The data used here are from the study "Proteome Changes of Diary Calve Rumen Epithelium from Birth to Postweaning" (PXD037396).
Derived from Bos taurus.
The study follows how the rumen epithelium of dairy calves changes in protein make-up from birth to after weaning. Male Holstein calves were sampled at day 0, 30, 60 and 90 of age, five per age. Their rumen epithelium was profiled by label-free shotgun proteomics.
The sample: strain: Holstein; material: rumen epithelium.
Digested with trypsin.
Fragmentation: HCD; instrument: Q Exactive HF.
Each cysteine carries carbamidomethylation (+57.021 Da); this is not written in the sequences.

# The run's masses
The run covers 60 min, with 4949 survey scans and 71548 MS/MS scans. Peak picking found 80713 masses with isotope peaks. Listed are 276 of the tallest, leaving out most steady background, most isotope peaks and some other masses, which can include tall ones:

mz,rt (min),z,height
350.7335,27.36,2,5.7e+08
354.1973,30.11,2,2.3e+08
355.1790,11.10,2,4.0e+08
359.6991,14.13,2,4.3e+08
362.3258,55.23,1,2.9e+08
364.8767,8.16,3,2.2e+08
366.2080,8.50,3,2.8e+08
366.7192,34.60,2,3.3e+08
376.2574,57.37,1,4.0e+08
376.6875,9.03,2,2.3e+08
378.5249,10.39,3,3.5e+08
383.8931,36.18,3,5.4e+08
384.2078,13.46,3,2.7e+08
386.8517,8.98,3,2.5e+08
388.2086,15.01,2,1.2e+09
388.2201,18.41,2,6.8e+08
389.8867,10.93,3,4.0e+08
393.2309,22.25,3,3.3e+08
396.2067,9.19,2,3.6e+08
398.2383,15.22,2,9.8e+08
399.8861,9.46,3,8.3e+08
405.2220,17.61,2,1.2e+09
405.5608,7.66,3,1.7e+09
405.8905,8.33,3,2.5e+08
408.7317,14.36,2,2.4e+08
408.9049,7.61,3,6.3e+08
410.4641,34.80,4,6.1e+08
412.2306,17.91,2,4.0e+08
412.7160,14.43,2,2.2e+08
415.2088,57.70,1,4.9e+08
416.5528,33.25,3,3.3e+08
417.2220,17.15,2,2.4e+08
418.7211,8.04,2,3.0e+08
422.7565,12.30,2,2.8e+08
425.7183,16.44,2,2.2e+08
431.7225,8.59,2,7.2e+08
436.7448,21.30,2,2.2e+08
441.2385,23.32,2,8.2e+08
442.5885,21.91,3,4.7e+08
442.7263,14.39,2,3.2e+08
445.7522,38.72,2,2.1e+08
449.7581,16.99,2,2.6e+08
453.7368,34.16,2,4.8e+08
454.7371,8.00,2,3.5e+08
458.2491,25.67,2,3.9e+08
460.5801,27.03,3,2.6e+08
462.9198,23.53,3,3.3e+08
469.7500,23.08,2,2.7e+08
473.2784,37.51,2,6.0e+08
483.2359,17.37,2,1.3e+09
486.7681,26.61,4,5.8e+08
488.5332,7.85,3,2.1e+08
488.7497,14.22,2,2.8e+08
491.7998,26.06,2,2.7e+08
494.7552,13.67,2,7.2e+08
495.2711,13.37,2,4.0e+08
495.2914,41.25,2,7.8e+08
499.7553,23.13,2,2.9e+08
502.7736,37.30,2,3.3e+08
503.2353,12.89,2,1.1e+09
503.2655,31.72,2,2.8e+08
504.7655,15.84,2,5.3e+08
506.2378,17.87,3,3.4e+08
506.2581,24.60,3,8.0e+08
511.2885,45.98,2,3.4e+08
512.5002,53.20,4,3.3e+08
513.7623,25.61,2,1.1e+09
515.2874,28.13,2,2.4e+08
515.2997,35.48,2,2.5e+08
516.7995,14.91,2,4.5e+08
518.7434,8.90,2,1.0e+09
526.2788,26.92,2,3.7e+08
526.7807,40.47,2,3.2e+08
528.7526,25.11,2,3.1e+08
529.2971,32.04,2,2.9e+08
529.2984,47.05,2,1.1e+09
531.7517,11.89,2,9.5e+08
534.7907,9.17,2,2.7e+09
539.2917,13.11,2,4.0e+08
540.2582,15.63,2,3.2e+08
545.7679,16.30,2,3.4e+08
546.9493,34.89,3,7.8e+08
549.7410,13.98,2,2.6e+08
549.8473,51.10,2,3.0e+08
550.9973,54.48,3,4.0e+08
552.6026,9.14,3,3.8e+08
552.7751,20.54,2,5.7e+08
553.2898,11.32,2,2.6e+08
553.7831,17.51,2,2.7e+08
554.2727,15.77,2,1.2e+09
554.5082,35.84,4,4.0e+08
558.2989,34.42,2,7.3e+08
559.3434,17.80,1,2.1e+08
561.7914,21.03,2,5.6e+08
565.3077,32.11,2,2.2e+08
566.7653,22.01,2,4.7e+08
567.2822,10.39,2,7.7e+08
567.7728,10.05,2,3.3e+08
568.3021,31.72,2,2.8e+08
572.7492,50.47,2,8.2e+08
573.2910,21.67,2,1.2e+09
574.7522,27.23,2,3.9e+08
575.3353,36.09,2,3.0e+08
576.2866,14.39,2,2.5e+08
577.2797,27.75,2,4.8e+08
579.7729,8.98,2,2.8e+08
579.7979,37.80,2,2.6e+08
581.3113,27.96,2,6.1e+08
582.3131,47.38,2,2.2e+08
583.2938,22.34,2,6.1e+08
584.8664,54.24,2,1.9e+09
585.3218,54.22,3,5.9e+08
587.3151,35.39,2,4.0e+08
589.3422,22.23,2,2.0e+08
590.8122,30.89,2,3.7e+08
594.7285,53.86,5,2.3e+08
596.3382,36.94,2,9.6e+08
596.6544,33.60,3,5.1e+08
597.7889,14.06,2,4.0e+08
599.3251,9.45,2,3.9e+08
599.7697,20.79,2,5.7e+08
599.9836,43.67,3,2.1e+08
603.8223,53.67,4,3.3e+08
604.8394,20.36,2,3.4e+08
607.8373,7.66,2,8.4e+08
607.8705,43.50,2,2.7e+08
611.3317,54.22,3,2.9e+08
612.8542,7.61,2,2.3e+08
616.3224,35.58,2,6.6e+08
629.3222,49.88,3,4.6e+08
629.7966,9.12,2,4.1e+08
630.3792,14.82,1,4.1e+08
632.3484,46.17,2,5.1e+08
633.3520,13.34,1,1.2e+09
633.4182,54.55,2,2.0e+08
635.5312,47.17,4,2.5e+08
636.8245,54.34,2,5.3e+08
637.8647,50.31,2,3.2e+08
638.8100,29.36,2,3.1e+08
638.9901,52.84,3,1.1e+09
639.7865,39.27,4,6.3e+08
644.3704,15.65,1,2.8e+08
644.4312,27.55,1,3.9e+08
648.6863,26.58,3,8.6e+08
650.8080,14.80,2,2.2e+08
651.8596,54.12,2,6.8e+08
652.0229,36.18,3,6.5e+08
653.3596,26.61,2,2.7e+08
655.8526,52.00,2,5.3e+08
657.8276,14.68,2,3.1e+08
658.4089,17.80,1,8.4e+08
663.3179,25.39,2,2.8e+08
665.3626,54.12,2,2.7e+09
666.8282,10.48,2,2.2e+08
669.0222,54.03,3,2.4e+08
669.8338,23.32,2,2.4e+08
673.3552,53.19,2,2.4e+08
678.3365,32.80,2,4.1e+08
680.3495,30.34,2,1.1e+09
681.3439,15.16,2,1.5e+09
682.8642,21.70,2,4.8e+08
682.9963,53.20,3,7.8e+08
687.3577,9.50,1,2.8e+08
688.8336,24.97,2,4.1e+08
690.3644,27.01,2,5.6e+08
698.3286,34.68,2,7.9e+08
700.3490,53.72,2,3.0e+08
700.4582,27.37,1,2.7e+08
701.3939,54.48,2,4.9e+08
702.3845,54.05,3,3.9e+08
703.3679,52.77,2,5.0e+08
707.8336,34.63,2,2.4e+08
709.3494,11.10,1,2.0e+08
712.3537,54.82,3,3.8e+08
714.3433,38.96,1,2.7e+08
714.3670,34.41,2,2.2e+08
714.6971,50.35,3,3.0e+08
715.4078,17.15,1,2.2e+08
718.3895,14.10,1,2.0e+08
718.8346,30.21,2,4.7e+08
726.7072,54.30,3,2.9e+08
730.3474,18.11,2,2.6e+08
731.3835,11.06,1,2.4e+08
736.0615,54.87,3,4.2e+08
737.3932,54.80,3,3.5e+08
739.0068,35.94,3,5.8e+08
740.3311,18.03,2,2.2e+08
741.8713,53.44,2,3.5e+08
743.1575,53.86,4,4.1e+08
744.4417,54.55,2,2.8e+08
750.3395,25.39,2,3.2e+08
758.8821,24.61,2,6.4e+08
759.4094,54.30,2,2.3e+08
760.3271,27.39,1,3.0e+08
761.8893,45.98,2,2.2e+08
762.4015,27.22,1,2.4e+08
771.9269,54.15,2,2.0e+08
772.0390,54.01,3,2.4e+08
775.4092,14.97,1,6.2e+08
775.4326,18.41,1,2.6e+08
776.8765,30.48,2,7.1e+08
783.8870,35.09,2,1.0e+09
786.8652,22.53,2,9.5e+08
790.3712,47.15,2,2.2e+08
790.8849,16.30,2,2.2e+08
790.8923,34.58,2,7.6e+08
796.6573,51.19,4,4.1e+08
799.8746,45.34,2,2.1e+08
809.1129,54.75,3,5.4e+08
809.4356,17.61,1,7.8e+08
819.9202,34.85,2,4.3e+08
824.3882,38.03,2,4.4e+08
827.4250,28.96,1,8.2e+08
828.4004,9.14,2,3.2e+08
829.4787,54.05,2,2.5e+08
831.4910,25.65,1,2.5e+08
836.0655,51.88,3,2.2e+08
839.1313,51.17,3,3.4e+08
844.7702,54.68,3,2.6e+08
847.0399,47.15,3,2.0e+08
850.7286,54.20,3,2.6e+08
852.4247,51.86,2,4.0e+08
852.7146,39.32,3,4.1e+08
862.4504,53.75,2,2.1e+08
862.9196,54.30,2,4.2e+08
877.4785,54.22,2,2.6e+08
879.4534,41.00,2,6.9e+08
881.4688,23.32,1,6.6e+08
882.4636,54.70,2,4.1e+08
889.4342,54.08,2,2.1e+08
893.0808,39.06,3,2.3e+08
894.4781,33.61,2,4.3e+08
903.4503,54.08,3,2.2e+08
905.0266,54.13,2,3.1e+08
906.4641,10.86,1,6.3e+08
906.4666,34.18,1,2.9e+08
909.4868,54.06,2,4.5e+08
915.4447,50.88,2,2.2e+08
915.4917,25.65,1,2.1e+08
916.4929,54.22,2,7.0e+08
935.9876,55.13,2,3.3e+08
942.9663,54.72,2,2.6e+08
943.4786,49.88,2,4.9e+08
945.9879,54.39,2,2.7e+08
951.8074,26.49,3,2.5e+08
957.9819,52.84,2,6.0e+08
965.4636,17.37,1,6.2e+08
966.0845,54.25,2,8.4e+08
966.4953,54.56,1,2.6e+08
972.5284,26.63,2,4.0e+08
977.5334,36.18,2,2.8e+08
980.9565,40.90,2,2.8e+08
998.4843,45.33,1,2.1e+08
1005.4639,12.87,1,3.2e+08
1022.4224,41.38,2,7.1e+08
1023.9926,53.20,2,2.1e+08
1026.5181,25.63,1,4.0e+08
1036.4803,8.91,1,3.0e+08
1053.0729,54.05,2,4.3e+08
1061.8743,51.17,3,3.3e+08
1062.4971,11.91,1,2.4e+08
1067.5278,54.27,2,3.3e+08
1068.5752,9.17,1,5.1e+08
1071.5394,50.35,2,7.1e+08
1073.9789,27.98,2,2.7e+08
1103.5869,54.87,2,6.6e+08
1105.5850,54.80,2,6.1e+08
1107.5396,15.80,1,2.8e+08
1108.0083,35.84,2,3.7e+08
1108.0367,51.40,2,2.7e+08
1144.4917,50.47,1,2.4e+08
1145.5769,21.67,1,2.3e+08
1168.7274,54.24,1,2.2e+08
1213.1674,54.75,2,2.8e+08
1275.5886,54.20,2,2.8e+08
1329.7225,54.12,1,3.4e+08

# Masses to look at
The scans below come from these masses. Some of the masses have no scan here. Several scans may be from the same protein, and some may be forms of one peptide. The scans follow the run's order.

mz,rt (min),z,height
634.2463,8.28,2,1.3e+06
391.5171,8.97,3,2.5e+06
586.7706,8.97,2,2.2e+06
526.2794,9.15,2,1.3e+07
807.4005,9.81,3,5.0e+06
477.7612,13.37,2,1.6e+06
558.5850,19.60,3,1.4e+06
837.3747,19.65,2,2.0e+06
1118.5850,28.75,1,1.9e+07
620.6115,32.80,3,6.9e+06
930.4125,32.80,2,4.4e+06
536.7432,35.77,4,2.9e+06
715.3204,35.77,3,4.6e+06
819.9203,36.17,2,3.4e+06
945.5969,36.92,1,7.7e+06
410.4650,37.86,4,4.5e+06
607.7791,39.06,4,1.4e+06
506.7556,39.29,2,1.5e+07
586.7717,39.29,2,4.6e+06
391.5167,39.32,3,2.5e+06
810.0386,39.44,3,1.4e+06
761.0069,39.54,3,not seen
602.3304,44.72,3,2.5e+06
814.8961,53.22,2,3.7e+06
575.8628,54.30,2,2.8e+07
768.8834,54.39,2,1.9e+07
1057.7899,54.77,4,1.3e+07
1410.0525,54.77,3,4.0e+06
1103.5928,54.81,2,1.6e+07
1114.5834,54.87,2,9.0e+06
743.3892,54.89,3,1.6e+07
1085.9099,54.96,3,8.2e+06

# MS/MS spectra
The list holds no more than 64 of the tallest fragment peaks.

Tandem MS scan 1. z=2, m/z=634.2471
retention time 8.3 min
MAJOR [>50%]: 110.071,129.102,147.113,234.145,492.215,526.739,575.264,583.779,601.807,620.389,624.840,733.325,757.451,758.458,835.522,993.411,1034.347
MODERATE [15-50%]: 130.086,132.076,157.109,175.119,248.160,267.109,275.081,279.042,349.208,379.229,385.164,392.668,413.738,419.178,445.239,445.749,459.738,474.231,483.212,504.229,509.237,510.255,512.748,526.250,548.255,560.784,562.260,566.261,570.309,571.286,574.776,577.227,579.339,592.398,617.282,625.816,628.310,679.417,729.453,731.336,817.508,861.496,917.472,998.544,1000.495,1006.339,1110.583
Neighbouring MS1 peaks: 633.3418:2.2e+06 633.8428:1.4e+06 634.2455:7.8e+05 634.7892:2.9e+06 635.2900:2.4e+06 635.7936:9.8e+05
Best candidate: NCSETQYESK + a sodium ion in place of a proton (+21.982 Da) (site open)
ID confidence: low
From: a variant or close relative of 14-3-3 protein gamma (YWHAG, P68252), if the peptide is right
Peak labels:
| m/z | ion |
|---|---|
| 129.102 | y(1)-H2O |
| 130.086 | y(1)-NH3 |
| 147.113 | y(1) |
| 234.145 | y(2) |
| 275.081 | b(2) |
| 385.164 | y(3) |
| 577.227 | y(9)++ |
| 993.411 | y(8) |
| 1034.347 | b(8) |

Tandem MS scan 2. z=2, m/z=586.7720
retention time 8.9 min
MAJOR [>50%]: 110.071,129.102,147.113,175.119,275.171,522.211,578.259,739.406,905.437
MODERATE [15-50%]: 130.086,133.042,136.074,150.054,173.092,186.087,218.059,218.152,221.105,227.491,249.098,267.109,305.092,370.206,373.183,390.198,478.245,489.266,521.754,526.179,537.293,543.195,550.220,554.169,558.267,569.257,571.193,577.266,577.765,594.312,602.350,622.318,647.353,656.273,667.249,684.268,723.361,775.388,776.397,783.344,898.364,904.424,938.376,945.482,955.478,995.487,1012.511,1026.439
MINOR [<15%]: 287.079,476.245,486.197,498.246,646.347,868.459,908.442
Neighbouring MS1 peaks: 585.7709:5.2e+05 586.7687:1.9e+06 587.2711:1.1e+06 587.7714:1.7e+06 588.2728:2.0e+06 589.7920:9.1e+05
Best candidate: CGSEHLVDGAK
ID confidence: high
From: Carbonic anhydrase 1 (CA1, Q1LZA1)
Peak labels:
| m/z | ion |
|---|---|
| 110.071 | H immonium |
| 129.102 | y(1)-H2O |
| 130.086 | y(1)-NH3 |
| 133.042 | a(1) |
| 147.113 | y(1) |
| 218.059 | b(2) |
| 218.152 | y(2) |
| 249.098 | int(EH-H2O) |
| 267.109 | int(EH) |
| 275.171 | y(3) |
| 287.079 | b(3)-H2O |
| 305.092 | b(3) |
| 370.206 | y(7)++ |
| 390.198 | y(4) |
| 478.245 | y(9)++ |
| 489.266 | y(5) |
| 498.246 | y(10)-NH3++ |
| 543.195 | a(5) |
| 571.193 | b(5) |
| 577.765 | prec-H2O++ |
| 578.259 | prec-NH3++ |
| 602.350 | y(6) |
| 684.268 | b(6) |
| 739.406 | y(7) |
| 783.344 | b(7) |
| 868.459 | y(8) |
| 898.364 | b(8) |
| 955.478 | y(9) |
| 995.487 | y(10)-NH3 |
| 1012.511 | y(10) |
| 1026.439 | b(10) |

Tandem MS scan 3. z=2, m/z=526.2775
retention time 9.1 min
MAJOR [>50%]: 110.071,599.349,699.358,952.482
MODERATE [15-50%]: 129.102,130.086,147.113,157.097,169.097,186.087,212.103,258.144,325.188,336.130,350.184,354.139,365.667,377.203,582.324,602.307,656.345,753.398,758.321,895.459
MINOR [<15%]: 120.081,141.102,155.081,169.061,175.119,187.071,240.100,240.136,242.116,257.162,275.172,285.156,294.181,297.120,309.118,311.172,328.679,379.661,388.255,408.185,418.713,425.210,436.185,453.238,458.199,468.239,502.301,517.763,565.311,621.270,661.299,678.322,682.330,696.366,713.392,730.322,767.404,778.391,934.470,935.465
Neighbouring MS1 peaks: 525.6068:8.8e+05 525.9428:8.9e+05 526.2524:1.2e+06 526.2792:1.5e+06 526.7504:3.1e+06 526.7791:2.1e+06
Best candidate: VGQAN[Ammonia-loss]PNLQK
ID confidence: low
Could also be: VGQ[Ammonia-loss]ANPNLQK (very low)
From: Carbonic anhydrase 1 (CA1, Q1LZA1), if the peptide is right
Peak labels for the first candidate:
| m/z | ion |
|---|---|
| 129.102 | a(2) |
| 130.086 | y(1)-NH3 |
| 147.113 | y(1) |
| 157.097 | b(2) |
| 257.162 | a(3) |
| 258.144 | y(2)-NH3 |
| 275.172 | y(2) |
| 285.156 | b(3) |
| 297.120 | int(QAN[Ammonia-loss]) |
| 309.118 | int(N[Ammonia-loss]PN) |
| 325.188 | int(PNL) |
| 354.139 | int(GQAN[Ammonia-loss]) |
| 388.255 | y(3) |
| 436.185 | b(5)-NH3 |
| 502.301 | y(4) |
| 517.763 | prec-NH3++ |
| 582.324 | y(5)-NH3 |
| 599.349 | y(5) |
| 696.366 | y(6) |
| 767.404 | y(7) |
| 895.459 | y(8) |
| 935.465 | y(9)-NH3 |
| 952.482 | y(9) |

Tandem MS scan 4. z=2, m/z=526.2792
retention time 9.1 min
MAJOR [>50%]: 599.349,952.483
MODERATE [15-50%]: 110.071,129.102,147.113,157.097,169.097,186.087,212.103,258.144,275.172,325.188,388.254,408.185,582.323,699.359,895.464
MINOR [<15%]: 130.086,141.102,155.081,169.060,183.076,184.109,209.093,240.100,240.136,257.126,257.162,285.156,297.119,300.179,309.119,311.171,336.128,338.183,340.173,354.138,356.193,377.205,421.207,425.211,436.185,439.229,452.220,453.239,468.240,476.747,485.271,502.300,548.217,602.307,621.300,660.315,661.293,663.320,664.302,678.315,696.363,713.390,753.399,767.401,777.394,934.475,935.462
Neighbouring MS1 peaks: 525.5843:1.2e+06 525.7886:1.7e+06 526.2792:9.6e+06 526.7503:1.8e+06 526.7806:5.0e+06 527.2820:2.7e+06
Best candidate: no peptide assigned

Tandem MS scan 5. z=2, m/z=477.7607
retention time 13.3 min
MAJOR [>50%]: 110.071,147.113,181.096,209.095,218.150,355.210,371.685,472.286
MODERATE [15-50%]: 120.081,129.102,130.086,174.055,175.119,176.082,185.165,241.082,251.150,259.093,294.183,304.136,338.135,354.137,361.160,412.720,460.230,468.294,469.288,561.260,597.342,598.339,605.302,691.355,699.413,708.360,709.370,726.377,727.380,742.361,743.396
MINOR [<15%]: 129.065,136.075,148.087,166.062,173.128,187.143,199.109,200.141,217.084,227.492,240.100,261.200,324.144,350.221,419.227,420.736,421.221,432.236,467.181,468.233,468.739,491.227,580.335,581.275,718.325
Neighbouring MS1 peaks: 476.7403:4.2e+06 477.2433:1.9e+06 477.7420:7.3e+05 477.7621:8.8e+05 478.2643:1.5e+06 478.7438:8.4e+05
Best candidate: LVHWNSAK
ID confidence: high
From: Carbonic anhydrase 1 (CA1, Q1LZA1)
Peak labels:
| m/z | ion |
|---|---|
| 110.071 | H immonium |
| 129.102 | y(1)-H2O |
| 130.086 | y(1)-NH3 |
| 147.113 | y(1) |
| 185.165 | a(2) |
| 200.141 | y(2)-H2O |
| 218.150 | y(2) |
| 350.221 | b(3) |
| 371.685 | y(6)++ |
| 419.227 | y(4) |
| 421.221 | y(7)++ |
| 605.302 | y(5) |
| 742.361 | y(6) |

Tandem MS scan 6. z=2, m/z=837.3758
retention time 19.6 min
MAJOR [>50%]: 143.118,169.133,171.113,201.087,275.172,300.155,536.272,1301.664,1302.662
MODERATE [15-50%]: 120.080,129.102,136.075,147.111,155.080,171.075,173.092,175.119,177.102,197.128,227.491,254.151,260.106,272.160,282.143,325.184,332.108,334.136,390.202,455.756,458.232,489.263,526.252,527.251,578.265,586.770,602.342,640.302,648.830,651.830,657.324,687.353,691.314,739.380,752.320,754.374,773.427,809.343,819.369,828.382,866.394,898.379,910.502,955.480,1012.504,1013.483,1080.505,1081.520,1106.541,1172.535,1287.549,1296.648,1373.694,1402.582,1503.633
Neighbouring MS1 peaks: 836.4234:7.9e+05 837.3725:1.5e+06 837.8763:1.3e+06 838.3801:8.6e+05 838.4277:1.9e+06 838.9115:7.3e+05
Relative to scan 2, the neutral mass is about 501.21 Da heavier. Recurring here: scan 2's y(1), y(3), y(4), y(5), y(6), y(9) and y(10).
Best candidate: GITDDCGSEHLVDGAK
ID confidence: high
From: Carbonic anhydrase 1 (CA1, Q1LZA1)
Peak labels:
| m/z | ion |
|---|---|
| 129.102 | y(1)-H2O |
| 143.118 | a(2) |
| 147.111 | y(1) |
| 171.113 | b(2) |
| 254.151 | b(3)-H2O |
| 272.160 | b(3) |
| 275.172 | y(3) |
| 332.108 | int(TDD) |
| 390.202 | y(4) |
| 489.263 | y(5) |
| 578.265 | y(11)-NH3++ |
| 586.770 | y(11)++ |
| 602.342 | y(6) |
| 752.320 | y(14)++ |
| 828.382 | prec-H2O++ |
| 955.480 | y(9) |
| 1012.504 | y(10) |
| 1172.535 | y(11) |
| 1287.549 | y(12) |
| 1402.582 | y(13) |
| 1503.633 | y(14) |

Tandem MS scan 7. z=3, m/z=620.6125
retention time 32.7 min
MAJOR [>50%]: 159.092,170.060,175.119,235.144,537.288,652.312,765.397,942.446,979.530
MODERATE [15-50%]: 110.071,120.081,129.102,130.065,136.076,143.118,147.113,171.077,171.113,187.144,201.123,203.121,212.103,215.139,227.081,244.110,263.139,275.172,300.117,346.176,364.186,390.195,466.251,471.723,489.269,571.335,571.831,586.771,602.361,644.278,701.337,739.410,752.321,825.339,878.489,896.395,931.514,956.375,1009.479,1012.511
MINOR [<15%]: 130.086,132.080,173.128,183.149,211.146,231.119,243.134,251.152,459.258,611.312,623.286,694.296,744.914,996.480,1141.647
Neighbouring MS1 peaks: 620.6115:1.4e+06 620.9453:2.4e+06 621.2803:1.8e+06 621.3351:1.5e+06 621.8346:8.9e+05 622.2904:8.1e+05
Against scan 6, this peptide measures about 186.08 Da heavier. Shared peaks include that scan's y(1), y(3), y(4), y(5), y(10), y(11)++ and y(14)++.
Best candidate: WGITDDCGSEHLVDGAK
ID confidence: high
From: Carbonic anhydrase 1 (CA1, Q1LZA1)
Peak labels:
| m/z | ion |
|---|---|
| 110.071 | H immonium |
| 129.102 | y(1)-H2O |
| 130.086 | y(1)-NH3 |
| 147.113 | y(1) |
| 159.092 | W immonium |
| 201.123 | y(2)-NH3 |
| 244.110 | b(2) |
| 275.172 | y(3) |
| 390.195 | y(4) |
| 489.269 | y(5) |
| 586.771 | y(11)++ |
| 602.361 | y(6) |
| 644.278 | y(12)++ |
| 739.410 | y(7) |
| 752.321 | y(14)++ |
| 1012.511 | y(10) |

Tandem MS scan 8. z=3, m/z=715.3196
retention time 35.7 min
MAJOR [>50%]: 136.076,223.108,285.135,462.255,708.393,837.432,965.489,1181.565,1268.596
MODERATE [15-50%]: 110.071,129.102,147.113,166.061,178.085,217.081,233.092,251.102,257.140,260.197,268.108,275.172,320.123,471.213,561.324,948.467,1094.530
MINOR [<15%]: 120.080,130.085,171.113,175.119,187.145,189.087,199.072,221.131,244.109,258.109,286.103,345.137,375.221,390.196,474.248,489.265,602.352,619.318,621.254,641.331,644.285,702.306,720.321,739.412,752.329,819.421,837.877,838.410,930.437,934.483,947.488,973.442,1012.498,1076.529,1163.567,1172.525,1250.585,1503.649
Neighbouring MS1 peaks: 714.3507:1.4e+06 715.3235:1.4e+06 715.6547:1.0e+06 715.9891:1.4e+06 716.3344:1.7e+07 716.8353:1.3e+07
Against scan 7, this peptide measures about 284.12 Da heavier. Shared peaks include that scan's y(3), y(4), y(5), y(6), y(7), y(10), y(12)++ and y(14)++.
Best candidate: FHWGITDDCGSEHLVDGAK
ID confidence: high
From: Carbonic anhydrase 1 (CA1, Q1LZA1)
Peak labels:
| m/z | ion |
|---|---|
| 110.071 | H immonium |
| 120.080 | F immonium |
| 129.102 | y(1)-H2O |
| 130.085 | y(1)-NH3 |
| 147.113 | y(1) |
| 257.140 | a(2) |
| 275.172 | y(3) |
| 285.135 | b(2) |
| 390.196 | y(4) |
| 471.213 | b(3) |
| 489.265 | y(5) |
| 602.352 | y(6) |
| 641.331 | b(5) |
| 644.285 | y(12)++ |
| 739.412 | y(7) |
| 752.329 | y(14)++ |
| 1012.498 | y(10) |
| 1172.525 | y(11) |
| 1503.649 | y(14) |

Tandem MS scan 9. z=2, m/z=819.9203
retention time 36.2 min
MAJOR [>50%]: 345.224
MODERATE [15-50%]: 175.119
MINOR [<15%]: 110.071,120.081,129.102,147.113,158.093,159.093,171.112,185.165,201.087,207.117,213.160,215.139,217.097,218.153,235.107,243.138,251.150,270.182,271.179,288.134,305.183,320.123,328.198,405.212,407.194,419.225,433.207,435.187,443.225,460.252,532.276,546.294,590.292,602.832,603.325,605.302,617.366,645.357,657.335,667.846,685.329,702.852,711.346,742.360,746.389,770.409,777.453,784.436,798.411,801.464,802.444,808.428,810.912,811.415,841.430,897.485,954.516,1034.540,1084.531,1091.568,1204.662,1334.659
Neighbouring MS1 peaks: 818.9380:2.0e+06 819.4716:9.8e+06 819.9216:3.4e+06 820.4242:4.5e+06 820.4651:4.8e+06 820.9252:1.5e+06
Against scan 5, this peptide measures about 684.32 Da heavier. Shared peaks include that scan's y(1), y(2), y(4), y(5) and y(6). Shifted by that mass: scan 5's b(3) to 1034.540 (b(9) here).
Best candidate: FSAELHLVHWNSAK
ID confidence: high
From: Carbonic anhydrase 1 (CA1, Q1LZA1)
Peak labels:
| m/z | ion |
|---|---|
| 110.071 | H immonium |
| 120.081 | F immonium |
| 129.102 | y(1)-H2O |
| 147.113 | y(1) |
| 159.093 | W immonium |
| 207.117 | a(2) |
| 217.097 | b(2)-H2O |
| 218.153 | y(2) |
| 235.107 | b(2) |
| 288.134 | b(3)-H2O |
| 305.183 | y(3) |
| 407.194 | a(4) |
| 419.225 | y(4) |
| 435.187 | b(4) |
| 546.294 | y(9)++ |
| 602.832 | y(10)++ |
| 605.302 | y(5) |
| 657.335 | a(6) |
| 667.846 | b(11)++ |
| 685.329 | b(6) |
| 711.346 | b(12)++ |
| 742.360 | y(6) |
| 746.389 | y(13)++ |
| 798.411 | b(7) |
| 810.912 | prec-H2O++ |
| 811.415 | prec-NH3++ |
| 841.430 | y(7) |
| 897.485 | b(8) |
| 954.516 | y(8) |
| 1034.540 | b(9) |
| 1091.568 | y(9) |
| 1204.662 | y(10) |
| 1334.659 | b(11) |

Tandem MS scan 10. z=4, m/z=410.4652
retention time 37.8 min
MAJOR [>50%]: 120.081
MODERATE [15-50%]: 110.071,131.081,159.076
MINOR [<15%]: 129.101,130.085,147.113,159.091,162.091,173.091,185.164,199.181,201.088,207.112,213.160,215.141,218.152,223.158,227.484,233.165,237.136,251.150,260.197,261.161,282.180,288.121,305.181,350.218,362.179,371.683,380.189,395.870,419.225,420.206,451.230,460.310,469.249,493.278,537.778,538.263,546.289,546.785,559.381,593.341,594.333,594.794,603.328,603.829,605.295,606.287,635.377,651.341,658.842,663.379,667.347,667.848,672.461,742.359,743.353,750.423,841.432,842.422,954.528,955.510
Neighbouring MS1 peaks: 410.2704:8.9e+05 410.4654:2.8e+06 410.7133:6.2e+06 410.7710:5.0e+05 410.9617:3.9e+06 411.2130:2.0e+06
Same neutral mass as scan 9, in a different charge state, but 2 min later. Shared peaks include scan 9's y(2), y(3), y(4), y(5), y(6), y(7), y(8) and y(9)++.
Best candidate: FSAELHLVHWNSAK
ID confidence: high
From: Carbonic anhydrase 1 (CA1, Q1LZA1)
Peak labels:
| m/z | ion |
|---|---|
| 110.071 | H immonium |
| 120.081 | F immonium |
| 129.101 | y(1)-H2O |
| 130.085 | y(1)-NH3 |
| 131.081 | int(SA-CO) |
| 147.113 | y(1) |
| 159.076 | int(SA) |
| 159.091 | W immonium |
| 173.091 | int(AE-CO) |
| 185.164 | int(LV-CO) |
| 201.088 | int(AE) |
| 207.112 | a(2) |
| 213.160 | int(LV) |
| 218.152 | y(2) |
| 237.136 | int(VH) |
| 251.150 | int(LH) |
| 288.121 | int(SAE) |
| 305.181 | y(3) |
| 350.218 | int(HLV) |
| 362.179 | int(ELH-H2O) |
| 371.683 | y(6)++ |
| 380.189 | int(ELH) |
| 419.225 | y(4) |
| 451.230 | int(AELH) |
| 469.249 | y(8)-NH3++ |
| 493.278 | int(ELHL) |
| 537.778 | y(9)-NH3++ |
| 546.289 | y(9)++ |
| 605.295 | y(5) |
| 658.842 | b(11)-H2O++ |
| 667.347 | y(11)++ |
| 667.848 | b(11)++ |
| 742.359 | y(6) |
| 841.432 | y(7) |
| 954.528 | y(8) |

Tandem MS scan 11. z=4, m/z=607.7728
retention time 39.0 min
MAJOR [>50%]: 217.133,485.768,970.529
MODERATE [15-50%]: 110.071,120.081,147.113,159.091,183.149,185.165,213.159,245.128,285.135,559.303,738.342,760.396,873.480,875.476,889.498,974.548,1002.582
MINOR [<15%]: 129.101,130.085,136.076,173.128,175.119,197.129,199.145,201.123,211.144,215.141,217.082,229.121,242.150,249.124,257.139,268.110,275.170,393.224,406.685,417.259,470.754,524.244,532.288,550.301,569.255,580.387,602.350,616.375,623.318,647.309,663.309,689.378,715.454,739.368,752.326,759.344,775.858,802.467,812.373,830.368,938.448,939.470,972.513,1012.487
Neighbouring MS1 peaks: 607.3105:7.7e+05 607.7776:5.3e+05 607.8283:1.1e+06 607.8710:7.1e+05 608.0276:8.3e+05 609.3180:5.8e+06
Relative to scan 8, this peptide measures about 284.13 Da heavier. Recurring here: scan 8's b(2), y(1), y(3), y(6), y(10) and y(14)++.
Best candidate: FHFHWGITDDCGSEHLVDGAK
ID confidence: fairly high
From: Carbonic anhydrase 1 (CA1, Q1LZA1)
Peak labels:
| m/z | ion |
|---|---|
| 110.071 | H immonium |
| 120.081 | F immonium |
| 129.101 | y(1)-H2O |
| 130.085 | y(1)-NH3 |
| 147.113 | y(1) |
| 159.091 | W immonium |
| 201.123 | y(2)-NH3 |
| 257.139 | a(2) |
| 275.170 | y(3) |
| 285.135 | b(2) |
| 406.685 | b(6)++ |
| 569.255 | b(4) |
| 602.350 | y(6) |
| 752.326 | y(14)++ |
| 812.373 | b(6) |
| 938.448 | y(9)-NH3 |
| 1012.487 | y(10) |

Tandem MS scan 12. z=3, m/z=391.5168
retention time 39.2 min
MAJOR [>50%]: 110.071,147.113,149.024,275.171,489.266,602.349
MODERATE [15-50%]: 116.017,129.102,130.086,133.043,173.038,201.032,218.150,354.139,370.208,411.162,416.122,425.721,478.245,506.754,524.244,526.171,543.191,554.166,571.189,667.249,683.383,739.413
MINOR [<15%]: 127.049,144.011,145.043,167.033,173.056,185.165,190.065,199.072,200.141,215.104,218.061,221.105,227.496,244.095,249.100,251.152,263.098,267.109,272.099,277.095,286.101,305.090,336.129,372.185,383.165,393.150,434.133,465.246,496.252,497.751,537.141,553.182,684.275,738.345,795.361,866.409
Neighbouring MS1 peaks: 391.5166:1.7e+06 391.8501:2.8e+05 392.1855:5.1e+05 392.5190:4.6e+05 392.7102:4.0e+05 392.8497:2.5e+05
The same neutral mass as scan 2, at another charge, but 30 min later. Recurring here: that scan's y(1), y(2), y(3), y(5), y(6), y(7), y(7)++ and y(9)++.
Best candidate: CGSEHLVDGAK
ID confidence: high
From: Carbonic anhydrase 1 (CA1, Q1LZA1)
Peak labels:
| m/z | ion |
|---|---|
| 110.071 | H immonium |
| 129.102 | y(1)-H2O |
| 130.086 | y(1)-NH3 |
| 133.043 | a(1) |
| 147.113 | y(1) |
| 173.056 | int(DG) |
| 190.065 | a(2) |
| 200.141 | y(2)-H2O |
| 215.104 | int(VD) |
| 218.061 | b(2) |
| 218.150 | y(2) |
| 244.095 | int(DGA) |
| 249.100 | int(EH-H2O) |
| 251.152 | int(HL) |
| 267.109 | int(EH) |
| 275.171 | y(3) |
| 277.095 | a(3) |
| 286.101 | b(5)++ |
| 305.090 | b(3) |
| 336.129 | int(SEH-H2O) |
| 354.139 | int(SEH) |
| 370.208 | y(7)++ |
| 372.185 | y(4)-H2O |
| 383.165 | b(7)-H2O++ |
| 411.162 | int(GSEH) |
| 416.122 | b(4)-H2O |
| 425.721 | y(8)-H2O++ |
| 434.133 | b(4) |
| 465.246 | int(HLVD) |
| 478.245 | y(9)++ |
| 489.266 | y(5) |
| 497.751 | y(10)-H2O++ |
| 506.754 | y(10)++ |
| 553.182 | b(5)-H2O |
| 571.189 | b(5) |
| 602.349 | y(6) |
| 684.275 | b(6) |
| 739.413 | y(7) |

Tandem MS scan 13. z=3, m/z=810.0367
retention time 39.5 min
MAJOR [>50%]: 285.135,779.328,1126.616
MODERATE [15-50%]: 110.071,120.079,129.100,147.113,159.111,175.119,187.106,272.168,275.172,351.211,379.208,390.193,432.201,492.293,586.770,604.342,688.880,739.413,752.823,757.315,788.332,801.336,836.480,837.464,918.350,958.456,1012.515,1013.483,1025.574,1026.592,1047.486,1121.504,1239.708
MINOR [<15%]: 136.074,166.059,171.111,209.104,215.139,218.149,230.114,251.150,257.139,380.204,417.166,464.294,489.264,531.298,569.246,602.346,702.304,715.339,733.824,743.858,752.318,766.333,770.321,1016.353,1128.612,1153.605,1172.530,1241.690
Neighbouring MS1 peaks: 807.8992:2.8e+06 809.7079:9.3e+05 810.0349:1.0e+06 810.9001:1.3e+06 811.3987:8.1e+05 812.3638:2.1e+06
The same neutral mass as scan 11, at another charge and at about the same time. Shared peaks include scan 11's b(2), y(1), y(3), y(6) and y(14)++.
Best candidate: FHFHWGITDDCGSEHLVDGAK
ID confidence: high
From: Carbonic anhydrase 1 (CA1, Q1LZA1)
Peak labels:
| m/z | ion |
|---|---|
| 110.071 | H immonium |
| 120.079 | F immonium |
| 129.100 | y(1)-H2O |
| 147.113 | y(1) |
| 218.149 | y(2) |
| 257.139 | a(2) |
| 275.172 | y(3) |
| 285.135 | b(2) |
| 390.193 | y(4) |
| 432.201 | b(3) |
| 489.264 | y(5) |
| 586.770 | y(11)++ |
| 602.346 | y(6) |
| 739.413 | y(7) |
| 752.318 | y(14)++ |
| 752.823 | y(14)++ isotope |
| 1012.515 | y(10) |
| 1172.530 | y(11) |

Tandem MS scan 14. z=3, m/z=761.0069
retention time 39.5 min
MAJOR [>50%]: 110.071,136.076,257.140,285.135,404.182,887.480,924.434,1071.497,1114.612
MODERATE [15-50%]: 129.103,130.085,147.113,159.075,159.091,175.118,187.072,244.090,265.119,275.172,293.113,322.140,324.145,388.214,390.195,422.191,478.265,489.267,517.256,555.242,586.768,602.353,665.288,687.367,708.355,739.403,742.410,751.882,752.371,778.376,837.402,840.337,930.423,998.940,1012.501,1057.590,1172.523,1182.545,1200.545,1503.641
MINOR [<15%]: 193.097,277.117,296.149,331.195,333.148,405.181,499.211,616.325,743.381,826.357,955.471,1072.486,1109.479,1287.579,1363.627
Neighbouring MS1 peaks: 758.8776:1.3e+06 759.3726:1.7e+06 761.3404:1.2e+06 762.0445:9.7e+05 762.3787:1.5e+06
Relative to scan 8, this peptide measures about 137.06 Da heavier. The peaks in common include scan 8's y(3), y(4), y(5), y(6), y(7), y(10), y(11) and y(14). Moved by the same mass: that scan's b(2) to 422.191 (b(3) here), b(5) to 778.376 (b(6) here).
Best candidate: HFHWGITDDCGSEHLVDGAK
ID confidence: high
From: Carbonic anhydrase 1 (CA1, Q1LZA1)
Peak labels:
| m/z | ion |
|---|---|
| 110.071 | H immonium |
| 129.103 | y(1)-H2O |
| 130.085 | y(1)-NH3 |
| 147.113 | y(1) |
| 159.091 | W immonium |
| 244.090 | int(DGA) |
| 257.140 | a(2) |
| 275.172 | y(3) |
| 285.135 | b(2) |
| 324.145 | b(5)-H2O++ |
| 333.148 | b(5)++ |
| 390.195 | y(4) |
| 404.182 | b(3)-H2O |
| 422.191 | b(3) |
| 489.267 | y(5) |
| 555.242 | b(9)++ |
| 586.768 | y(11)++ |
| 602.353 | y(6) |
| 665.288 | b(5) |
| 739.403 | y(7) |
| 778.376 | b(6) |
| 840.337 | b(14)++ |
| 930.423 | y(17)++ |
| 955.471 | y(9) |
| 998.940 | y(18)++ |
| 1012.501 | y(10) |
| 1072.486 | y(19)++ |
| 1109.479 | b(9) |
| 1172.523 | y(11) |
| 1287.579 | y(12) |
| 1503.641 | y(14) |

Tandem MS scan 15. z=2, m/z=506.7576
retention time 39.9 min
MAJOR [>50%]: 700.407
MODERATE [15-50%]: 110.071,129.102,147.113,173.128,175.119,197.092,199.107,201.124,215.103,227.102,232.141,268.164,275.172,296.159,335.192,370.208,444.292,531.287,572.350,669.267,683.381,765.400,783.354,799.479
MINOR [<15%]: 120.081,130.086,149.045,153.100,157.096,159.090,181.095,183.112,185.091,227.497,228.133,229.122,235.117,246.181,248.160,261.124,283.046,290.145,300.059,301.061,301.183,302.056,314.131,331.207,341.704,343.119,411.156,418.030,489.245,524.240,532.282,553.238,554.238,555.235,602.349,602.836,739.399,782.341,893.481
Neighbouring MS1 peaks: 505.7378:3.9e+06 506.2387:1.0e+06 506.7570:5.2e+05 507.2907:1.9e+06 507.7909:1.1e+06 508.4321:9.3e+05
Compared with scan 12, this peptide measures about 160.03 Da lighter. Shared peaks include scan 12's y(1), y(3), y(6), y(7) and y(7)++. Moved by the same mass: scan 12's b(5) to 411.156 (b(4) here), b(6) to 524.240 (b(5) here).
Best candidate: GSEHLVDGAK
ID confidence: high
From: Carbonic anhydrase 1 (CA1, Q1LZA1)
Peak labels:
| m/z | ion |
|---|---|
| 110.071 | H immonium |
| 129.102 | y(1)-H2O |
| 130.086 | y(1)-NH3 |
| 147.113 | y(1) |
| 201.124 | y(2)-NH3 |
| 275.172 | y(3) |
| 370.208 | y(7)++ |
| 411.156 | b(4) |
| 524.240 | b(5) |
| 602.349 | y(6) |
| 739.399 | y(7) |

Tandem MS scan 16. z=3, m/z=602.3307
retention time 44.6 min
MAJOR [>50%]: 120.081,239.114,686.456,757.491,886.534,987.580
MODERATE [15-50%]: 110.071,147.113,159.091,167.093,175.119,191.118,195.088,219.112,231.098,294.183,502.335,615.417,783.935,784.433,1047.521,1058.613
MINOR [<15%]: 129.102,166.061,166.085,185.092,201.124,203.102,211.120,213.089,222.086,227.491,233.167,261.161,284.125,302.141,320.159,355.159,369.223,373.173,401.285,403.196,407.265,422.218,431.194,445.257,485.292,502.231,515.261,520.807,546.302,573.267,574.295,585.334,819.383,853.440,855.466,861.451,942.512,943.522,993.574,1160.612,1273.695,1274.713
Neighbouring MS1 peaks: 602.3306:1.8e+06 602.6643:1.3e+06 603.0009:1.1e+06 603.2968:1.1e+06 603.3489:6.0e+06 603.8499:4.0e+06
Best candidate: THPPLHESVTWIIFK
ID confidence: medium
From: Carbonic anhydrase 1 (CA1, Q1LZA1), if the peptide is right
Peak labels:
| m/z | ion |
|---|---|
| 110.071 | H immonium |
| 120.081 | F immonium |
| 129.102 | y(1)-H2O |
| 147.113 | y(1) |
| 159.091 | W immonium |
| 211.120 | a(2) |
| 239.114 | b(2) |
| 294.183 | y(2) |
| 407.265 | y(3) |
| 445.257 | int(HPPL) |
| 502.335 | y(4)-H2O |
| 546.302 | b(5) |
| 574.295 | int(PPLHE) |
| 783.935 | y(13)++ |
| 784.433 | y(13)++ isotope |
| 993.574 | y(8) |

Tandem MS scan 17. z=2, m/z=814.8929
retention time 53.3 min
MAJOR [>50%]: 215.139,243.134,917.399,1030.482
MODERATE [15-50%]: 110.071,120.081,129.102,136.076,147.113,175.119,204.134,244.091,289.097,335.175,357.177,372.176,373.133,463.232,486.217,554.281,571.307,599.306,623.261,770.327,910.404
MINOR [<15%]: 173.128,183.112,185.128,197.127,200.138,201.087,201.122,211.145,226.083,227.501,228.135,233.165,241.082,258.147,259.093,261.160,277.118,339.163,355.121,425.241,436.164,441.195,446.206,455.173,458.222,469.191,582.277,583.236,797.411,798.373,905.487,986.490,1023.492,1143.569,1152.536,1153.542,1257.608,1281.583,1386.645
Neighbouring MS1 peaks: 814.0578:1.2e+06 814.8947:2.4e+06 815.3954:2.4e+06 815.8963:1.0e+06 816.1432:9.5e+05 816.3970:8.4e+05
Best candidate: LEENLIFFCQMGK
ID confidence: high
From: Thiosulfate sulfurtransferase like domain containing 1 (TSTD1, F1MW03)
Peak labels:
| m/z | ion |
|---|---|
| 120.081 | F immonium |
| 129.102 | y(1)-H2O |
| 147.113 | y(1) |
| 200.138 | int(NL-CO) |
| 204.134 | y(2) |
| 215.139 | a(2) |
| 226.083 | int(EN-H2O) |
| 228.135 | int(NL) |
| 233.165 | int(IF-CO) |
| 241.082 | int(EE-H2O) |
| 243.134 | b(2) |
| 244.091 | int(EN) |
| 259.093 | int(EE) |
| 261.160 | int(IF) |
| 289.097 | int(CQ) |
| 335.175 | y(3) |
| 339.163 | int(ENL-H2O) |
| 355.121 | int(EEN-H2O) |
| 357.177 | int(ENL) |
| 372.176 | b(3) |
| 373.133 | int(EEN) |
| 436.164 | int(FCQ) |
| 446.206 | y(4)-NH3 |
| 455.173 | int(FFC) |
| 458.222 | a(4) |
| 463.232 | y(4) |
| 469.191 | b(4)-NH3 |
| 486.217 | b(4) |
| 571.307 | a(5) |
| 582.277 | b(5)-NH3 |
| 583.236 | int(FFCQ) |
| 599.306 | b(5) |
| 623.261 | y(5) |
| 770.327 | y(6) |
| 917.399 | y(7) |
| 1030.482 | y(8) |
| 1143.569 | y(9) |
| 1257.608 | y(10) |
| 1386.645 | y(11) |

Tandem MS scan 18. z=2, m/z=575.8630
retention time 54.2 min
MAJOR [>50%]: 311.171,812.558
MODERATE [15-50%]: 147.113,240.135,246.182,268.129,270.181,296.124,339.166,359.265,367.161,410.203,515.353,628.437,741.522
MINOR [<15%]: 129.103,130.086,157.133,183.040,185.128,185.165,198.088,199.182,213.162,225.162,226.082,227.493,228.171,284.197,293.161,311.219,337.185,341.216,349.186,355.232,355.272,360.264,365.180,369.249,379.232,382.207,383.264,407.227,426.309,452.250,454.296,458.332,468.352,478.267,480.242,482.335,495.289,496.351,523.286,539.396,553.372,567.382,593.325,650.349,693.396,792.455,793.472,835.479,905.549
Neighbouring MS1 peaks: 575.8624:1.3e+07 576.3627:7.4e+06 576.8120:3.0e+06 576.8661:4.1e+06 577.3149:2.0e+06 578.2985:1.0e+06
Best candidate: AD[Dehydrated]GLALIGVLVK
ID confidence: fairly high
From: Carbonic anhydrase 1 (CA1, Q1LZA1)
Peak labels:
| m/z | ion |
|---|---|
| 129.103 | y(1)-H2O |
| 130.086 | y(1)-NH3 |
| 147.113 | y(1) |
| 157.133 | int(LA-CO) |
| 185.128 | int(LA) |
| 198.088 | a(3) |
| 226.082 | b(3) |
| 228.171 | y(2)-H2O |
| 246.182 | y(2) |
| 268.129 | int(D[Dehydrated]GL) |
| 270.181 | int(IGV) |
| 284.197 | int(LIG) |
| 311.171 | a(4) |
| 339.166 | b(4) |
| 355.232 | int(GLAL) |
| 359.265 | y(3) |
| 369.249 | int(GVLV) |
| 382.207 | a(5) |
| 383.264 | int(LIGV) |
| 410.203 | b(5) |
| 458.332 | y(4) |
| 495.289 | a(6) |
| 515.353 | y(5) |
| 523.286 | b(6) |
| 628.437 | y(6) |
| 693.396 | b(8) |
| 741.522 | y(7) |
| 792.455 | b(9) |
| 812.558 | y(8) |
| 905.549 | b(10) |

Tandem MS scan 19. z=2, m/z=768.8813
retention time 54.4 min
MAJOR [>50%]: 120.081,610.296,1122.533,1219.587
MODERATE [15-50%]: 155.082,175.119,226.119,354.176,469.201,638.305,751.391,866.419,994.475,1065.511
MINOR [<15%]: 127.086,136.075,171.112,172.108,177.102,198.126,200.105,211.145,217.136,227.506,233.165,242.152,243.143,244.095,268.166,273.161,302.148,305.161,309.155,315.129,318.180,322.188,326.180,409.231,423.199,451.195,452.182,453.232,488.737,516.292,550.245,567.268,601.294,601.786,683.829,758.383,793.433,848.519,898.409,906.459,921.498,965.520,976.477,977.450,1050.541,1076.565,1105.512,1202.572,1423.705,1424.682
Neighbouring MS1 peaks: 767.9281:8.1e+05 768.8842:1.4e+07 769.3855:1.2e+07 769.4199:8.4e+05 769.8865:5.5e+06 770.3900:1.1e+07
Best candidate: LGFPGAQDLANMFR
ID confidence: high
From: NmrA-like family domain-containing protein 1 (NMRAL1, Q0VCN1)
Peak labels:
| m/z | ion |
|---|---|
| 120.081 | F immonium |
| 127.086 | int(PG-CO) |
| 155.082 | int(PG) |
| 171.112 | b(2) |
| 175.119 | y(1) |
| 226.119 | int(PGA) |
| 302.148 | int(GFP) |
| 305.161 | y(2)-NH3 |
| 315.129 | int(AQD) |
| 318.180 | b(3) |
| 322.188 | y(2) |
| 354.176 | int(PGAQ) |
| 469.201 | int(PGAQD) |
| 488.737 | y(8)-H2O++ |
| 550.245 | y(4)-NH3 |
| 567.268 | y(4) |
| 601.294 | y(11)-H2O++ |
| 601.786 | y(11)-NH3++ |
| 610.296 | y(11)++ |
| 638.305 | y(5) |
| 683.829 | y(12)++ |
| 751.391 | y(6) |
| 866.419 | y(7) |
| 977.450 | y(8)-NH3 |
| 994.475 | y(8) |
| 1065.511 | y(9) |
| 1105.512 | y(10)-NH3 |
| 1122.533 | y(10) |
| 1219.587 | y(11) |

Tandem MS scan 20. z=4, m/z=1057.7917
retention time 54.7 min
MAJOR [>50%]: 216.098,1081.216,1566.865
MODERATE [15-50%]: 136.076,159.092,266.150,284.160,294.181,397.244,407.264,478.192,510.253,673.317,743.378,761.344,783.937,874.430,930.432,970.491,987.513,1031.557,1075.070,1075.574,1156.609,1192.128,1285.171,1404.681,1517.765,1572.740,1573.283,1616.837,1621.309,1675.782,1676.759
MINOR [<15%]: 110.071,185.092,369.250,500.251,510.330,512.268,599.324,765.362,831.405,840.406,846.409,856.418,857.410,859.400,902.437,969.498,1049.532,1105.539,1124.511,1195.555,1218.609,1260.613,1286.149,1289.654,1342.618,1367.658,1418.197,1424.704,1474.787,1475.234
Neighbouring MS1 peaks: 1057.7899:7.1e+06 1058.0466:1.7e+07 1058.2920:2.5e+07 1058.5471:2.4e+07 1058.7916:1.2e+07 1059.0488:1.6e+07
Best candidate: TNFDPSVLLPPSLDYWAYSGSLTHPPLHESVTWIIFK
ID confidence: fairly high
From: Carbonic anhydrase 1 (CA1, Q1LZA1)
Peak labels:
| m/z | ion |
|---|---|
| 110.071 | H immonium |
| 136.076 | Y immonium |
| 159.092 | W immonium |
| 185.092 | int(PS) |
| 216.098 | b(2) |
| 266.150 | int(PSV-H2O) |
| 284.160 | int(PSV) |
| 294.181 | y(2) |
| 397.244 | int(PSVL) |
| 407.264 | y(3) |
| 478.192 | b(4) |
| 510.253 | int(PPSLD) |
| 510.330 | int(PSVLL) |
| 673.317 | int(PPSLDY) |
| 761.344 | b(7) |
| 783.937 | y(13)++ |
| 856.418 | b(8)-H2O |
| 857.410 | b(8)-NH3 |
| 874.430 | b(8) |
| 969.498 | b(9)-H2O |
| 970.491 | b(9)-NH3 |
| 987.513 | b(9) |
| 1031.557 | y(18)++ |
| 1075.070 | y(19)++ |
| 1075.574 | y(19)++ isotope |
| 1081.216 | y(28)+++ |
| 1156.609 | y(20)++ |
| 1192.128 | y(21)++ |
| 1285.171 | y(22)++ |
| 1566.865 | y(13) |
| 1621.309 | y(28)++ |

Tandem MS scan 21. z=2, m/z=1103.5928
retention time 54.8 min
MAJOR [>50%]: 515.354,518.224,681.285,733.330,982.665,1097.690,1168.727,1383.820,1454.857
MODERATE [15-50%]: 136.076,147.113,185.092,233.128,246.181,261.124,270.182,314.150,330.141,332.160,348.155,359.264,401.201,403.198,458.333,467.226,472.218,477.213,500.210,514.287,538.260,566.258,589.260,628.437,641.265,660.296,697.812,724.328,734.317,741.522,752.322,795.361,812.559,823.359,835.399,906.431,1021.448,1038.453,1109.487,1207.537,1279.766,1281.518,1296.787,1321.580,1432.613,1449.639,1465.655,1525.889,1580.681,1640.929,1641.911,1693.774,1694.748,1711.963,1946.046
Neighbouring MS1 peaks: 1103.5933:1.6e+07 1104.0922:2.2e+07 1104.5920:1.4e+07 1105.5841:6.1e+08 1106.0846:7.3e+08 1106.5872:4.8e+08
Relative to scan 18, this peptide measures about 1055.46 Da heavier. Recurring here: that scan's y(1), y(2), y(3), y(4), y(5), y(6), y(7) and y(8). Moved by the same mass: that scan's b(5) to 1465.655 (b(15) here).
Best candidate: YPSFADAASQADGLALIGVLVK
ID confidence: fairly high
From: Carbonic anhydrase 1 (CA1, Q1LZA1)
Peak labels:
| m/z | ion |
|---|---|
| 136.076 | Y immonium |
| 147.113 | y(1) |
| 185.092 | int(PS) |
| 233.128 | a(2) |
| 246.181 | y(2) |
| 261.124 | b(2) |
| 270.182 | int(IGV) |
| 314.150 | int(PSF-H2O) |
| 330.141 | b(3)-H2O |
| 332.160 | int(PSF) |
| 348.155 | b(3) |
| 359.264 | y(3) |
| 403.198 | int(PSFA) |
| 458.333 | y(4) |
| 477.213 | b(4)-H2O |
| 515.354 | y(5) |
| 518.224 | int(PSFAD) |
| 566.258 | b(5) |
| 589.260 | int(PSFADA) |
| 628.437 | y(6) |
| 681.285 | b(6) |
| 724.328 | a(7) |
| 734.317 | b(7)-H2O |
| 741.522 | y(7) |
| 752.322 | b(7) |
| 795.361 | a(8) |
| 812.559 | y(8) |
| 823.359 | b(8) |
| 982.665 | y(10) |
| 1038.453 | b(10) |
| 1097.690 | y(11) |
| 1109.487 | b(11) |
| 1168.727 | y(12) |
| 1279.766 | y(13)-NH3 |
| 1296.787 | y(13) |
| 1383.820 | y(14) |
| 1454.857 | y(15) |
| 1465.655 | b(15) |
| 1525.889 | y(16) |
| 1640.929 | y(17) |
| 1711.963 | y(18) |
| 1946.046 | y(20) |

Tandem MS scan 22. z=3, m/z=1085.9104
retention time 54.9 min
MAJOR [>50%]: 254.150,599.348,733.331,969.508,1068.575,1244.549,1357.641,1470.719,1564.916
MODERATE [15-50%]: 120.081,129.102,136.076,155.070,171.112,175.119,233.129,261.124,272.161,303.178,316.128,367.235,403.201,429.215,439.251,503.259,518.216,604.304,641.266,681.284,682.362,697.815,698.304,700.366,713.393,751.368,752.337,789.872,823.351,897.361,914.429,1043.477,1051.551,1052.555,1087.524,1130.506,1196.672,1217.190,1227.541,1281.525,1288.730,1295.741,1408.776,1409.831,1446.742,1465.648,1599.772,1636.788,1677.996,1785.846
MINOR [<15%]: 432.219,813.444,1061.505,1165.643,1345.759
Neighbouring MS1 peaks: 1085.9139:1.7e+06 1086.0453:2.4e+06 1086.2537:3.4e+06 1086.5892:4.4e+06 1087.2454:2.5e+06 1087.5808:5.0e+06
Relative to scan 21, this peptide measures about 1049.54 Da heavier. Recurring here: that scan's b(2), b(6), b(8) and b(15). Shifted by that mass: scan 21's y(1) to 1196.672 (y(11) here), y(2) to 1295.741 (y(12) here), y(5) to 1564.916 (y(15) here), y(6) to 1677.996 (y(16) here).
Best candidate: YPSFADAASQADGLALIGVLVKVGQANPNLQK
ID confidence: fairly high
From: Carbonic anhydrase 1 (CA1, Q1LZA1)
Peak labels:
| m/z | ion |
|---|---|
| 120.081 | F immonium |
| 129.102 | y(1)-H2O |
| 136.076 | Y immonium |
| 233.129 | a(2) |
| 261.124 | b(2) |
| 599.348 | y(5) |
| 681.284 | b(6) |
| 713.393 | y(6) |
| 823.351 | b(8) |
| 969.508 | y(9) |
| 1051.551 | y(10)-NH3 |
| 1052.555 | y(10)-NH3 isotope |
| 1068.575 | y(10) |
| 1196.672 | y(11) |
| 1217.190 | y(24)++ |
| 1281.525 | b(13) |
| 1295.741 | y(12) |
| 1345.759 | y(27)++ |
| 1465.648 | b(15) |
| 1564.916 | y(15) |
| 1677.996 | y(16) |

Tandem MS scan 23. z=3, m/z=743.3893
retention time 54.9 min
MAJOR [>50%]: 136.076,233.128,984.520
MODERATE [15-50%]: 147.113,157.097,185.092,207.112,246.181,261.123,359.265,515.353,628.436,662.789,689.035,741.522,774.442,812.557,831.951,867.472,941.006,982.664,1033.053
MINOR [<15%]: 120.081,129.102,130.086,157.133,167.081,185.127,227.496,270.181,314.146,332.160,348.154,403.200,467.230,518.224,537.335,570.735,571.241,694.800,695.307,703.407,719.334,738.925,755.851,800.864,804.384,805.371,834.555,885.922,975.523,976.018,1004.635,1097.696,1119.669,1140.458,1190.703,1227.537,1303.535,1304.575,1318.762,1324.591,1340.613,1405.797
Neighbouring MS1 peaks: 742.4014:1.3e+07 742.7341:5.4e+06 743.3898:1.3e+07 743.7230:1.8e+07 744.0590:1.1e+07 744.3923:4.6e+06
Against scan 21, the neutral mass is about 21.98 Da heavier. Recurring here: that scan's y(1), y(2), y(3), y(5), y(6), y(7), y(8) and y(10). Shifted by that mass: that scan's y(11) to 1119.669, y(12) to 1190.703, y(13) to 1318.762, y(14) to 1405.797.
Best candidate: YPSFADAASQADGLALIGVLVK + a sodium ion in place of a proton (+21.982 Da) (site open)
ID confidence: fairly high
From: Carbonic anhydrase 1 (CA1, Q1LZA1)
Peak labels:
| m/z | ion |
|---|---|
| 120.081 | F immonium |
| 129.102 | y(1)-H2O |
| 130.086 | y(1)-NH3 |
| 136.076 | Y immonium |
| 147.113 | y(1) |
| 157.097 | int(GV) |
| 157.133 | int(LA-CO) |
| 167.081 | int(PS-H2O) |
| 185.092 | int(PS) |
| 185.127 | int(LA) |
| 233.128 | a(2) |
| 246.181 | y(2) |
| 261.123 | b(2) |
| 270.181 | int(IGV) |
| 314.146 | int(PSF-H2O) |
| 332.160 | int(PSF) |
| 348.154 | b(3) |
| 359.265 | y(3) |
| 515.353 | y(5) |
| 518.224 | int(PSFAD) |
| 628.436 | y(6) |
| 689.035 | y(21)+++ |
| 703.407 | y(14)++ |
| 738.925 | y(15)++ |
| 741.522 | y(7) |
| 774.442 | y(16)++ |
| 812.557 | y(8) |
| 831.951 | y(17)++ |
| 867.472 | y(18)++ |
| 941.006 | y(19)++ |
| 975.523 | y(20)-H2O++ |
| 976.018 | y(20)-NH3++ |
| 982.664 | y(10) |
| 984.520 | y(20)++ |
| 1033.053 | y(21)++ |
| 1119.669 | y(11) |
| 1190.703 | y(12) |
| 1303.535 | b(13) |
| 1318.762 | y(13) |
| 1405.797 | y(14) |

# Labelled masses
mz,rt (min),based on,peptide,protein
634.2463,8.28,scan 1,NCSETQYESK + a sodium ion in place of a proton (+21.982 Da) (site open) (only a guess),"a variant or close relative of YWHAG, if the peptide is right"
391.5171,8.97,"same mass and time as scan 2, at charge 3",CGSEHLVDGAK,CA1
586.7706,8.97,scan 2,CGSEHLVDGAK,CA1
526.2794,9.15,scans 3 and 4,VGQAN[Ammonia-loss]PNLQK (uncertain),"CA1, if the peptide is right"
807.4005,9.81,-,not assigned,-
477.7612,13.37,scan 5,LVHWNSAK,CA1
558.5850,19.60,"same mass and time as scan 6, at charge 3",GITDDCGSEHLVDGAK,CA1
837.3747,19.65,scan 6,GITDDCGSEHLVDGAK,CA1
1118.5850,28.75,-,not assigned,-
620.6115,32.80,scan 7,WGITDDCGSEHLVDGAK,CA1
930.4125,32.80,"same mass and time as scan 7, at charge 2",WGITDDCGSEHLVDGAK,CA1
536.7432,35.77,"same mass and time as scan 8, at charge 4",FHWGITDDCGSEHLVDGAK,CA1
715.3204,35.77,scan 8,FHWGITDDCGSEHLVDGAK,CA1
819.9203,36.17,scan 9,FSAELHLVHWNSAK,CA1
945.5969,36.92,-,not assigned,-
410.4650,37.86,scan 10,FSAELHLVHWNSAK,CA1
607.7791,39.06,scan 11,FHFHWGITDDCGSEHLVDGAK,CA1
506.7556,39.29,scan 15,GSEHLVDGAK,CA1
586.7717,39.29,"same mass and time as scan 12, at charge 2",CGSEHLVDGAK,CA1
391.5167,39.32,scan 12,CGSEHLVDGAK,CA1
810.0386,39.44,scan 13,FHFHWGITDDCGSEHLVDGAK,CA1
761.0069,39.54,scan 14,HFHWGITDDCGSEHLVDGAK,CA1
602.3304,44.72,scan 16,THPPLHESVTWIIFK (uncertain),"CA1, if the peptide is right"
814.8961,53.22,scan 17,LEENLIFFCQMGK,TSTD1
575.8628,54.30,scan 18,AD[Dehydrated]GLALIGVLVK,CA1
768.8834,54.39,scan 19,LGFPGAQDLANMFR,NMRAL1
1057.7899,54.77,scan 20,TNFDPSVLLPPSLDYWAYSGSLTHPPLHESVTWIIFK,CA1
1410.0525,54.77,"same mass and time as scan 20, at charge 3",TNFDPSVLLPPSLDYWAYSGSLTHPPLHESVTWIIFK,CA1
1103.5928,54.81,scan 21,YPSFADAASQADGLALIGVLVK,CA1
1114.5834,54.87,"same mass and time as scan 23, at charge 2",YPSFADAASQADGLALIGVLVK + a sodium ion in place of a proton (+21.982 Da) (site open),CA1
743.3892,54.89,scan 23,YPSFADAASQADGLALIGVLVK + a sodium ion in place of a proton (+21.982 Da) (site open),CA1
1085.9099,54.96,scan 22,YPSFADAASQADGLALIGVLVKVGQANPNLQK,CA1

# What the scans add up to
- Scans 2, 5, 6, 7, 8, 9, 10, 11, 12, 13, 14, 15, 18, 20, 21, 22 and 23: 13 peptides of Carbonic anhydrase 1 (CA1, Q1LZA1). These scans cover residues 94-160 and 178-214 of its 261 residues. Scans 3 and 16 may belong here too.